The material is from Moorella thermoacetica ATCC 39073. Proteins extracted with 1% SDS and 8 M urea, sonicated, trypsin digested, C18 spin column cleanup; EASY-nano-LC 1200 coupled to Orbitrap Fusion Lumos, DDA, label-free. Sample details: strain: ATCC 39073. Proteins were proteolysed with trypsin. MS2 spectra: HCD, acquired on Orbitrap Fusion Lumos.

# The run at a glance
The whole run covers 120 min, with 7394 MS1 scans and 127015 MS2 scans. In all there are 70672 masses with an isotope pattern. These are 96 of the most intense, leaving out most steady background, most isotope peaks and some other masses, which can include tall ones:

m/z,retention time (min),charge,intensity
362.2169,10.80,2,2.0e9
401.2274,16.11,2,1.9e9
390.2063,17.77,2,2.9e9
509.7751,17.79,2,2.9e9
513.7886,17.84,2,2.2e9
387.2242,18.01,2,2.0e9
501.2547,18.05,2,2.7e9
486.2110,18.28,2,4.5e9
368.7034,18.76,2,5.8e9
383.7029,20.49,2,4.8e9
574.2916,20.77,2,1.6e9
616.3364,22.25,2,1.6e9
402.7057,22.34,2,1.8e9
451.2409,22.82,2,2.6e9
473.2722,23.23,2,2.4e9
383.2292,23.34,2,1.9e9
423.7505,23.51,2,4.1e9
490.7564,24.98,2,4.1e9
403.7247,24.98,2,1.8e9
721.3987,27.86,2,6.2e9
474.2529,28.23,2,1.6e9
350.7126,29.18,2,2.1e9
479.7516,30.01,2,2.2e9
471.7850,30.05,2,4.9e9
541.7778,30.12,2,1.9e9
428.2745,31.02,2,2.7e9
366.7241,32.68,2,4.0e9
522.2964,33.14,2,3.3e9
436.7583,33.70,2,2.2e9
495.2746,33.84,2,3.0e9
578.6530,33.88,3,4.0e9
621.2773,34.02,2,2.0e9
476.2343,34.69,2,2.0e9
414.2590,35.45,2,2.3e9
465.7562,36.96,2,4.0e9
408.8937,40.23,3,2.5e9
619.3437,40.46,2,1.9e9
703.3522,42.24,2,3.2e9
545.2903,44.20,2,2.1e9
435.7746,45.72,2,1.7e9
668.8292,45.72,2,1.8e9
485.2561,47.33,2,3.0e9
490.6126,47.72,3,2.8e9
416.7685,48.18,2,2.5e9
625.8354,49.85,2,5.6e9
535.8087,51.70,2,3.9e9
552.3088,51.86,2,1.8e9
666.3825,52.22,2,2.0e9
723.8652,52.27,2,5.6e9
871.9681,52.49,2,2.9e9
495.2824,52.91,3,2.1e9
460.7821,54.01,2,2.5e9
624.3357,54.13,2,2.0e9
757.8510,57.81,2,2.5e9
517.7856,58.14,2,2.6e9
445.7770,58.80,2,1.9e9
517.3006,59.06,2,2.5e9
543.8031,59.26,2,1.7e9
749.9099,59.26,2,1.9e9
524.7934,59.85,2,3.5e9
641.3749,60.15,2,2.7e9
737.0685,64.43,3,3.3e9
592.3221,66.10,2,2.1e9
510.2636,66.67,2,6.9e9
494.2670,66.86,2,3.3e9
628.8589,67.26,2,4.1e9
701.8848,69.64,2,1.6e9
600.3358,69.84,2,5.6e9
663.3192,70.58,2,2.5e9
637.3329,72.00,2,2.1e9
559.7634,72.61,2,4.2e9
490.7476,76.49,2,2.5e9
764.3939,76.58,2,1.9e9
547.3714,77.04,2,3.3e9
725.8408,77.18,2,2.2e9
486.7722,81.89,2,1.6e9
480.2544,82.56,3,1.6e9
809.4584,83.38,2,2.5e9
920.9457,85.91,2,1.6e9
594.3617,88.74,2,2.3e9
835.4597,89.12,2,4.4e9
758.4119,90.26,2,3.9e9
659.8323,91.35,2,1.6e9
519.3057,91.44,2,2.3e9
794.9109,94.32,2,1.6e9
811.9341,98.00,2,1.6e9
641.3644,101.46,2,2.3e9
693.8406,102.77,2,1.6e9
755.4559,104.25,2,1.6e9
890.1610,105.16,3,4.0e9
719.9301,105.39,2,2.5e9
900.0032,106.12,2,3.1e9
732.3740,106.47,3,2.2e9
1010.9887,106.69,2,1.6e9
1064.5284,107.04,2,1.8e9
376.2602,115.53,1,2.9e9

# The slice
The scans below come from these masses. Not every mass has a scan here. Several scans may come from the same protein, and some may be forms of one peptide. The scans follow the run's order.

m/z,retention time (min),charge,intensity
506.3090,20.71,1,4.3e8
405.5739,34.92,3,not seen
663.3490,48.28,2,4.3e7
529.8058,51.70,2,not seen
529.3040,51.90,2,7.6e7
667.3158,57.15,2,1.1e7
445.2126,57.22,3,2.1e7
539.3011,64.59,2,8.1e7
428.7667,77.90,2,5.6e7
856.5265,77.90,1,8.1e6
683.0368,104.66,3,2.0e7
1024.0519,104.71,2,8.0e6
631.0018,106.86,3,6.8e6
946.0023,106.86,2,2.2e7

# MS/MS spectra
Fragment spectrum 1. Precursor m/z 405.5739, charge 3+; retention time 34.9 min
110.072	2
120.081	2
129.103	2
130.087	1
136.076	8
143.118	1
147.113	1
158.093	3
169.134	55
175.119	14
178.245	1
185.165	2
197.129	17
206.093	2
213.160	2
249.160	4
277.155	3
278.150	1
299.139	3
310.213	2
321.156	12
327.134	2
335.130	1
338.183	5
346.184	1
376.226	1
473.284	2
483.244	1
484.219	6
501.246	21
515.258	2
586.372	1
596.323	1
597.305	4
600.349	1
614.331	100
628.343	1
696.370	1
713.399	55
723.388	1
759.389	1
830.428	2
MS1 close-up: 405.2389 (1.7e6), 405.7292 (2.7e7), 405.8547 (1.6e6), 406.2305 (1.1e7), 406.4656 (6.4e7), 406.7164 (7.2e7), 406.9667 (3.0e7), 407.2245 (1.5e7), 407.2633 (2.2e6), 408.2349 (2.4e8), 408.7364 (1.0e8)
Likeliest peptide: REQTLINLAR selected as M+1 (prob. 0.70)
Peak annotations:
- y1-NH3, 158.09
- y1, 175.12
- y4, 473.28
- b4, 515.26
- y5, 586.37
- a5, 600.35
- b5, 628.34

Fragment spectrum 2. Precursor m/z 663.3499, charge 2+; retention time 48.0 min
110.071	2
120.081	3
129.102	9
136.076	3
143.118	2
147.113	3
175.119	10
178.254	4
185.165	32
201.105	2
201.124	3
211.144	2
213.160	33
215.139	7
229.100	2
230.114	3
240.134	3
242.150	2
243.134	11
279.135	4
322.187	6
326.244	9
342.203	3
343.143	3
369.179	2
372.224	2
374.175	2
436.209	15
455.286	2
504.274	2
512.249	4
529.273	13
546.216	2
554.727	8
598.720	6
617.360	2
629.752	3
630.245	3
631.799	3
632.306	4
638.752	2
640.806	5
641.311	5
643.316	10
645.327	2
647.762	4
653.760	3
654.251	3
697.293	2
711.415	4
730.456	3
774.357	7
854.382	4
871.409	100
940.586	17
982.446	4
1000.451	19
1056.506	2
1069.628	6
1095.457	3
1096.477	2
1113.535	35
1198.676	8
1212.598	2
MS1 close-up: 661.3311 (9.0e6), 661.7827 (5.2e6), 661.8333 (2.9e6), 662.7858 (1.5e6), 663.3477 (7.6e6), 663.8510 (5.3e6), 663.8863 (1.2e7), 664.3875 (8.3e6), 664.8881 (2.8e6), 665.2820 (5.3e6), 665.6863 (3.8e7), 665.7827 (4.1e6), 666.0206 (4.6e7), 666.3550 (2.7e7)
Likeliest peptide: IVLEPMNPQER (prob. 0.99)
Peak annotations:
- y1, 175.12
- a2, 185.17
- internal-PM-CO, 201.11
- b2, 213.16
- internal-LE-CO, 215.14
- internal-PM, 229.10
- internal-LE, 243.13
- b3, 326.24
- internal-VLE, 342.20
- internal-PMN, 343.14
- y7²⁺, 436.21
- b4, 455.29
- y4-NH3, 512.25
- y4, 529.27
- y5, 643.32
- internal-PMNPQE, 697.29
- y6, 774.36
- y7-NH3, 854.38
- y7, 871.41
- y8-H2O, 982.45
- y8, 1000.45
- y9, 1113.54
- y10, 1212.60

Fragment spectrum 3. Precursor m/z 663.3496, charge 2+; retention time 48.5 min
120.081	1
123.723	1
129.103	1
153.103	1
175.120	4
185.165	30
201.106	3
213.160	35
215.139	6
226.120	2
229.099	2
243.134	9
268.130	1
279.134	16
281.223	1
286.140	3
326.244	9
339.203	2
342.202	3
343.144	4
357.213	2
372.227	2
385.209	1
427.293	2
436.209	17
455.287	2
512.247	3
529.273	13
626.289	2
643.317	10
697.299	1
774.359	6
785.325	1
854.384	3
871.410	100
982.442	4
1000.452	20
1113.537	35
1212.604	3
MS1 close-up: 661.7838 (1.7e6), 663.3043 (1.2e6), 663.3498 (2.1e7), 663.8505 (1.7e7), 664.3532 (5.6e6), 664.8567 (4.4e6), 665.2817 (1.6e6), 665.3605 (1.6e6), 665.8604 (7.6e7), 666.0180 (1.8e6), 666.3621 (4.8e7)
The same precursor as scan 2. The peaks in common include that scan's y4, y5, y6, y7, y7²⁺, y8, y9 and y10.
Likeliest peptide: IVLEPMNPQER (prob. 0.99)
Peak annotations:
- y1, 175.12
- a2, 185.17
- internal-PM-CO, 201.11
- b2, 213.16
- internal-LE-CO, 215.14
- internal-PQ, 226.12
- internal-PM, 229.10
- internal-LE, 243.13
- b3, 326.24
- internal-VLE, 342.20
- internal-PMN, 343.14
- a4, 427.29
- y7²⁺, 436.21
- b4, 455.29
- y4-NH3, 512.25
- y4, 529.27
- y5-NH3, 626.29
- y5, 643.32
- internal-PMNPQE, 697.30
- y6, 774.36
- y7-NH3, 854.38
- y7, 871.41
- y8-H2O, 982.44
- y8, 1000.45
- y9, 1113.54
- y10, 1212.60

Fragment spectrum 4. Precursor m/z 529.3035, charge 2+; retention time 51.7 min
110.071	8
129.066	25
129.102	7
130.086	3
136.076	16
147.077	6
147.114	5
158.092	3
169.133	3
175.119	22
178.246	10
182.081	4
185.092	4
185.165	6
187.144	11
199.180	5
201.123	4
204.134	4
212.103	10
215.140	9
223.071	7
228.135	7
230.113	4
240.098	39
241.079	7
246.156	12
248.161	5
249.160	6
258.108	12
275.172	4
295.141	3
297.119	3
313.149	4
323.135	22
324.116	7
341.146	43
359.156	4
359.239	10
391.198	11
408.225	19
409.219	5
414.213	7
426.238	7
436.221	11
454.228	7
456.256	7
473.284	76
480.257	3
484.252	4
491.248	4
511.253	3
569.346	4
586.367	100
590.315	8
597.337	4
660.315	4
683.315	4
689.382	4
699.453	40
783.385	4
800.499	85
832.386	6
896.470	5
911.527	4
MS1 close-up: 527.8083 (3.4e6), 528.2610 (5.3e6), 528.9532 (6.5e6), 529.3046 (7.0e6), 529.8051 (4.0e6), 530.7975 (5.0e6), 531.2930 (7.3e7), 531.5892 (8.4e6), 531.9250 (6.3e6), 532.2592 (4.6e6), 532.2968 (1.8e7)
Likeliest peptide: EQTLINLAR (prob. 0.99)
Peak annotations:
- y1-NH3, 158.09
- y1, 175.12
- internal-TL-CO, 187.14
- internal-TL, 215.14
- internal-IN, 228.14
- a2, 230.11
- b2-H2O, 240.10
- y2, 246.16
- b2, 258.11
- b3-H2O, 341.15
- b3, 359.16
- y3, 359.24
- b4-H2O, 454.23
- y4-NH3, 456.26
- y4, 473.28
- y5-NH3, 569.35
- y5, 586.37
- y6, 699.45
- y7, 800.50
- y8-NH3, 911.53
Another precursor seems to contribute: YLHPGDVLVVNETK (3+, m/z 528.62): y1 147.11, y2 248.16, b3 414.21, y4 491.25, y5 590.32, b6 683.32, y6 689.38

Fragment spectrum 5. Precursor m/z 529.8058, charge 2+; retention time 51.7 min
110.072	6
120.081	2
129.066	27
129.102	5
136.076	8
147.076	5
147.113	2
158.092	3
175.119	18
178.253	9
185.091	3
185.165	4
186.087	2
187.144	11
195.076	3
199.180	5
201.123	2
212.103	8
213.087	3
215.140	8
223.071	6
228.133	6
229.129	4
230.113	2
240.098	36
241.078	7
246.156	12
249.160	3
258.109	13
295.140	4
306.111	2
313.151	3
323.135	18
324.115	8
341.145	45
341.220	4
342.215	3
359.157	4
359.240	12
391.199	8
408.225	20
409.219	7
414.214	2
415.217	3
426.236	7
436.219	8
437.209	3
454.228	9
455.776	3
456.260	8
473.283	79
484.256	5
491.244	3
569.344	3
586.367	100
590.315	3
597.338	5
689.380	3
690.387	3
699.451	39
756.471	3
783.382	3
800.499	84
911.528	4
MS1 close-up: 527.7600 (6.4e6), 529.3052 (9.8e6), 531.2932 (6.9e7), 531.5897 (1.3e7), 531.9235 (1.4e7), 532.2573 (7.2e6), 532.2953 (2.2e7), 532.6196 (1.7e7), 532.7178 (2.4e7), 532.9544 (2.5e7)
Likeliest peptide: EQTLINLAR selected as M+1 (prob. 0.99)
Peak annotations:
- y1-NH3, 158.09
- y1, 175.12
- internal-TL-CO, 187.14
- internal-TL, 215.14
- internal-IN, 228.13
- y2-NH3, 229.13
- a2, 230.11
- b2-H2O, 240.10
- y2, 246.16
- b2, 258.11
- b3-H2O, 341.15
- internal-LIN, 341.22
- y3-NH3, 342.22
- b3, 359.16
- y3, 359.24
- b4-H2O, 454.23
- y8-H2O²⁺, 455.78
- y4-NH3, 456.26
- y4, 473.28
- y5-NH3, 569.34
- y5, 586.37
- y6, 699.45
- y7, 800.50
- y8-NH3, 911.53

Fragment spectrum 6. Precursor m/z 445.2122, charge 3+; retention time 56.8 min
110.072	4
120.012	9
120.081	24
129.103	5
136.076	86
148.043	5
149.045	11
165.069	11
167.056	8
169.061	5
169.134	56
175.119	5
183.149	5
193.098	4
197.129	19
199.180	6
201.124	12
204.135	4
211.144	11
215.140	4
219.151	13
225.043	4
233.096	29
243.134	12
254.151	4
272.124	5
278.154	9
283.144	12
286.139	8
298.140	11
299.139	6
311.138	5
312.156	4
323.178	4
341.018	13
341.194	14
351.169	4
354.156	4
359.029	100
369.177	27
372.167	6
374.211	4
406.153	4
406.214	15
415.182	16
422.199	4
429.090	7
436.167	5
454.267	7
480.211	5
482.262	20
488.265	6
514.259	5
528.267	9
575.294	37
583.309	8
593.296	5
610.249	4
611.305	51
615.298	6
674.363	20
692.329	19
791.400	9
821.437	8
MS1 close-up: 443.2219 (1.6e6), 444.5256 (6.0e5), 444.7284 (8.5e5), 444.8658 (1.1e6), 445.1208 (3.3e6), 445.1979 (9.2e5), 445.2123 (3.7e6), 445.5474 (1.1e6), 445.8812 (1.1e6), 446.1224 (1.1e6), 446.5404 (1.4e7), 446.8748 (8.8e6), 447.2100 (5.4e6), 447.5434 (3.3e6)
Likeliest peptide: EGYYFVSFHGK (prob. 0.99)
Peak annotations:
- imm(H), 110.07
- imm(F), 120.08
- y1-H2O, 129.10
- imm(Y), 136.08
- b2-H2O, 169.06
- y2, 204.14
- y3, 341.19
- internal-SFH-H2O, 354.16
- internal-SFH, 372.17
- y4, 488.27
- y5, 575.29
- y6, 674.36
- y7, 821.44

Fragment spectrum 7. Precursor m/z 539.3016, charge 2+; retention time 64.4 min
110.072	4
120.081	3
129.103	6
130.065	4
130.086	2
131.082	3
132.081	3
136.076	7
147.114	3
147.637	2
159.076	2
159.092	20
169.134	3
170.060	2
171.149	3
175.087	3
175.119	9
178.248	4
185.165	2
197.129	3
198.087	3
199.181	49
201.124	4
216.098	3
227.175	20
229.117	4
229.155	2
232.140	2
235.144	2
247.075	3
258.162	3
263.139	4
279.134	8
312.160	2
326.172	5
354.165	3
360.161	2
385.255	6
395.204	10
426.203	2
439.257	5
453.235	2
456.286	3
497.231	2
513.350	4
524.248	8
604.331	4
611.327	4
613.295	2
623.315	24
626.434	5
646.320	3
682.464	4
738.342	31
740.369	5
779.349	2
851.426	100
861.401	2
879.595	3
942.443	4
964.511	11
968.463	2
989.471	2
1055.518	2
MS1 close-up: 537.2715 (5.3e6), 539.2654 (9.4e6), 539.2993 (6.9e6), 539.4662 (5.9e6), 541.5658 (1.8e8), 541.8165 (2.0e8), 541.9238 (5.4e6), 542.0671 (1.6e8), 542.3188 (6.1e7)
Likeliest peptide: IILDVEGYR (prob. 0.99)
Peak annotations:
- imm(Y), 136.08
- y1, 175.12
- a2, 199.18
- internal-LD-CO, 201.12
- b2, 227.18
- internal-LD, 229.12
- y5²⁺, 312.16
- y3, 395.20
- y4, 524.25
- y5, 623.32
- y6, 738.34
- y7, 851.43
- y8, 964.51

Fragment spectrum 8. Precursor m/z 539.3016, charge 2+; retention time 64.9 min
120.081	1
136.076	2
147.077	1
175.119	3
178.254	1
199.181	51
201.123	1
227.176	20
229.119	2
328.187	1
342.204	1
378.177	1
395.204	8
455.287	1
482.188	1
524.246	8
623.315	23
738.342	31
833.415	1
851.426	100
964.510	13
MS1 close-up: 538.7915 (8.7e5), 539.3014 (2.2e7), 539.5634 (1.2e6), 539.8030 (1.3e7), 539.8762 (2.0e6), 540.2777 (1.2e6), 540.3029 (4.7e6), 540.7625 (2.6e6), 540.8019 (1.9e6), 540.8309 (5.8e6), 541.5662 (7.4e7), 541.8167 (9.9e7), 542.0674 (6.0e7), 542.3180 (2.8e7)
The same precursor as scan 7. The peaks in common include that scan's b2, y1, y3, y4, y5, y6, y7 and y8.
Likeliest peptide: IILDVEGYR (prob. 0.99)
Peak annotations:
- imm(Y), 136.08
- y1, 175.12
- a2, 199.18
- internal-LD-CO, 201.12
- b2, 227.18
- internal-LD, 229.12
- internal-LDV, 328.19
- internal-ILD, 342.20
- y3-NH3, 378.18
- y3, 395.20
- b4, 455.29
- y4, 524.25
- y5, 623.32
- y6, 738.34
- y7-H2O, 833.42
- y7, 851.43
- y8, 964.51

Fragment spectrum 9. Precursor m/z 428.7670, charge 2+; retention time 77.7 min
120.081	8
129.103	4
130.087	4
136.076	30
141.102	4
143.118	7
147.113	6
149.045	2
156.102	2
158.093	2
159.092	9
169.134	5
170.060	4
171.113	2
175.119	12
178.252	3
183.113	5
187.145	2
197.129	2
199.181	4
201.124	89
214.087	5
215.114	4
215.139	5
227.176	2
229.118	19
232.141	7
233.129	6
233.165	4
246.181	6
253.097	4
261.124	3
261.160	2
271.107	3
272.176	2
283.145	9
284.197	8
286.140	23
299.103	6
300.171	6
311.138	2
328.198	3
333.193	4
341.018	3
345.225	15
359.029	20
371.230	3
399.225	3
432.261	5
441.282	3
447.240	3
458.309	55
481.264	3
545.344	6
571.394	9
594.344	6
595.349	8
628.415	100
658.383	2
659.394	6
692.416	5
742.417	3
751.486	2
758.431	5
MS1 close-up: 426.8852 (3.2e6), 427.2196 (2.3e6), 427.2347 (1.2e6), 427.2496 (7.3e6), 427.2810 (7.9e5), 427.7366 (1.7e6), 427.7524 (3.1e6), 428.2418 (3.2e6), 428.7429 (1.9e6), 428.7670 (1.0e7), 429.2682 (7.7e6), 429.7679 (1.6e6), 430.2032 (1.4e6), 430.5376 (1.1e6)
Likeliest peptide: DLGILIGR (prob. 0.99)
Peak annotations:
- internal-LG-CO, 143.12
- y1-NH3, 158.09
- internal-LG, 171.11
- y1, 175.12
- internal-IL-CO, 199.18
- a2, 201.12
- y2-NH3, 215.11
- internal-IL, 227.18
- b2, 229.12
- y2, 232.14
- internal-LGI, 284.20
- b3, 286.14
- y3-NH3, 328.20
- y3, 345.23
- a4, 371.23
- b4, 399.23
- y4-NH3, 441.28
- y4, 458.31
- y5, 571.39
- y6, 628.42

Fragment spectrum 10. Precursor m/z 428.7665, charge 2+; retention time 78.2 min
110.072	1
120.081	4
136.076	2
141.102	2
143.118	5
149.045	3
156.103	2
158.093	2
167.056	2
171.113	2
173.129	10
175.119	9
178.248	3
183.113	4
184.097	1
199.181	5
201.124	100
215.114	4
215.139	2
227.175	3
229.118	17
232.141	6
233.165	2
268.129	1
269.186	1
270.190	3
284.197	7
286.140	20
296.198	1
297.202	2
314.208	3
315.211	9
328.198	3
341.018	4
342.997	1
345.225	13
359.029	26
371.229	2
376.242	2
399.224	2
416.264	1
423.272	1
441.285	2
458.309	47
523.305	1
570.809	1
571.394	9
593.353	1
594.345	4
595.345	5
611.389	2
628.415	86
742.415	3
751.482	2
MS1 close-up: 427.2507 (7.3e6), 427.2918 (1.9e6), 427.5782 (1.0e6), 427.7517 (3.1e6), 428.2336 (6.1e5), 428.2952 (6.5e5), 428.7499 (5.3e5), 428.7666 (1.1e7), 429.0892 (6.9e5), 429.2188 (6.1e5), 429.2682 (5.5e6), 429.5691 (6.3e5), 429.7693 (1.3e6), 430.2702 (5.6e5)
Same precursor as scan 9. Shared peaks include scan 9's b3, b4, y1, y2, y3, y4, y5 and y6.
Likeliest peptide: DLGILIGR (prob. 0.99)
Peak annotations:
- internal-LG-CO, 143.12
- y1-NH3, 158.09
- internal-LG, 171.11
- y1, 175.12
- internal-IL-CO, 199.18
- a2, 201.12
- y2-NH3, 215.11
- internal-IL, 227.18
- b2, 229.12
- y2, 232.14
- b3-H2O, 268.13
- internal-LGI, 284.20
- b3, 286.14
- y3-NH3, 328.20
- y3, 345.23
- a4, 371.23
- b4, 399.22
- y4-NH3, 441.29
- y4, 458.31
- y5, 571.39
- y6-NH3, 611.39
- y6, 628.42

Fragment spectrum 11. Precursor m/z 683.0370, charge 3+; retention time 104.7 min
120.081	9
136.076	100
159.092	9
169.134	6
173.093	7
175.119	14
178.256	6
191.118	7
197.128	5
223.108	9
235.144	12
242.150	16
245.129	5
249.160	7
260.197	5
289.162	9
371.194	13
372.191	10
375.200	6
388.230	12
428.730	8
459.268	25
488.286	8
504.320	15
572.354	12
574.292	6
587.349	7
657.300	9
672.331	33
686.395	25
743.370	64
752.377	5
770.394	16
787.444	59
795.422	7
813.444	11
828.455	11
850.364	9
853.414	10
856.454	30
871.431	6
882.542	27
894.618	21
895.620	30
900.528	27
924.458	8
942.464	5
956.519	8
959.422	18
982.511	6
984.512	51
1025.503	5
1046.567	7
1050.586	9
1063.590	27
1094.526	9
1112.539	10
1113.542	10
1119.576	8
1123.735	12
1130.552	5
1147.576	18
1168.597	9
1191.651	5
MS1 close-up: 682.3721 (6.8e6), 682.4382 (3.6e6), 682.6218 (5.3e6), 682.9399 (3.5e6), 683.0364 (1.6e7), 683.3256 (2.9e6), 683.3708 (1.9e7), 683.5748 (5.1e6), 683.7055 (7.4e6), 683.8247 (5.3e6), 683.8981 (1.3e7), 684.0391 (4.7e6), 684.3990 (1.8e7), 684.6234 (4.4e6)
Likeliest peptide: RGETLDALQYLTNLAVNR (prob. 0.99)
Peak annotations:
- imm(Y), 136.08
- y1, 175.12
- internal-LQ, 242.15
- y2, 289.16
- b7²⁺, 372.19
- y3, 388.23
- b8²⁺, 428.73
- y4, 459.27
- y5, 572.35
- b10²⁺, 574.29
- b6, 672.33
- y6, 686.40
- b7, 743.37
- y7, 787.44
- a8, 828.46
- b8, 856.45
- y8, 900.53
- a9, 956.52
- b9, 984.51
- y9-NH3, 1046.57
- y9, 1063.59
- a10, 1119.58
- b10-NH3, 1130.55
- b10, 1147.58
- y10, 1191.65

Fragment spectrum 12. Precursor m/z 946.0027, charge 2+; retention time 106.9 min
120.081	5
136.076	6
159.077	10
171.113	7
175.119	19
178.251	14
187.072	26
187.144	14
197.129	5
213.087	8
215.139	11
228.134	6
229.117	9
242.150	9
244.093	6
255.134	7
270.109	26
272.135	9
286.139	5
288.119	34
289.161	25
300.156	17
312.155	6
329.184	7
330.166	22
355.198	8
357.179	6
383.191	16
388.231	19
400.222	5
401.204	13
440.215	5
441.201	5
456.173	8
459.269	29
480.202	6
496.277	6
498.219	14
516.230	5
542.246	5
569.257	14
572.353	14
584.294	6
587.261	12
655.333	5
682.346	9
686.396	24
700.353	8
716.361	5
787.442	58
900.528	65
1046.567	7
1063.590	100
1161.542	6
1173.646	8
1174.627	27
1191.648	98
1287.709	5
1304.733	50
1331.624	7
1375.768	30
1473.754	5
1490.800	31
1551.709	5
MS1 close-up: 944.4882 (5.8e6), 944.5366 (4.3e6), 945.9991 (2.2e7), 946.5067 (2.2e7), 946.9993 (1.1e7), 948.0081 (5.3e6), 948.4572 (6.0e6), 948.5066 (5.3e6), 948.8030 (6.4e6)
Relative to scan 11, the neutral mass is about 156.10 Da lighter. The peaks in common include scan 11's y3, y4, y5, y6, y7, y8, y9 and y10. Moved by the same mass: scan 11's b6 to 516.23 (b5 here), b7 to 587.26 (b6 here), b8 to 700.35 (b7 here).
Likeliest peptide: GETLDALQYLTNLAVNR (prob. 0.99)
Peak annotations:
- imm(Y), 136.08
- a2, 159.08
- internal-AV, 171.11
- y1, 175.12
- b2, 187.07
- internal-TL-CO, 187.14
- internal-TL-H2O, 197.13
- internal-TL, 215.14
- internal-NL, 228.13
- internal-LD, 229.12
- internal-LQ, 242.15
- b3-H2O, 270.11
- y2-NH3, 272.14
- b3, 288.12
- y2, 289.16
- internal-LDA, 300.16
- internal-TLD-H2O, 312.16
- internal-LTN, 329.18
- internal-TLD, 330.17
- b4-H2O, 383.19
- y3, 388.23
- internal-TNLA, 400.22
- b4, 401.20
- y4, 459.27
- b5-H2O, 498.22
- b5, 516.23
- b6-H2O, 569.26
- y5, 572.35
- b6, 587.26
- b7-H2O, 682.35
- y6, 686.40
- b7, 700.35
- y7, 787.44
- y8, 900.53
- y9-NH3, 1046.57
- y9, 1063.59
- y10-H2O, 1173.65
- y10-NH3, 1174.63
- y10, 1191.65
- y11-NH3, 1287.71
- y11, 1304.73
- y12, 1375.77
- y13, 1490.80

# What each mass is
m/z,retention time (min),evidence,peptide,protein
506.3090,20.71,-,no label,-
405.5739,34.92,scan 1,REQTLINLAR selected as M+1 (uncertain),"khpB, if the peptide is right"
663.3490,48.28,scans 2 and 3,IVLEPMNPQER,khpB
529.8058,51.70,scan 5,EQTLINLAR selected as M+1,khpB
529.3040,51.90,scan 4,EQTLINLAR,khpB
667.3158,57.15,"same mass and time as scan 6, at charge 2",EGYYFVSFHGK,khpB
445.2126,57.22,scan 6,EGYYFVSFHGK,khpB
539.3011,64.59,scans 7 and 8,IILDVEGYR,khpB
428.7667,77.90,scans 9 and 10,DLGILIGR,khpB
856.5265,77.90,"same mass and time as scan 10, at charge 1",DLGILIGR,khpB
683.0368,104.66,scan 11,RGETLDALQYLTNLAVNR,khpB
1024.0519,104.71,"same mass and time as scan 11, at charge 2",RGETLDALQYLTNLAVNR,khpB
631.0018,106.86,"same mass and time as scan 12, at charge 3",GETLDALQYLTNLAVNR,khpB
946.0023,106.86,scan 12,GETLDALQYLTNLAVNR,khpB

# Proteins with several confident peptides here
- Scans 2, 3, 4, 5, 6, 7, 8, 9, 10, 11 and 12: 7 peptides of RNA-binding protein KhpB (khpB, Q2RFI7). These scans cover residues 87-123, 131-139, 143-151 and 164-174 of its 206 residues. Scan 1 may belong here too.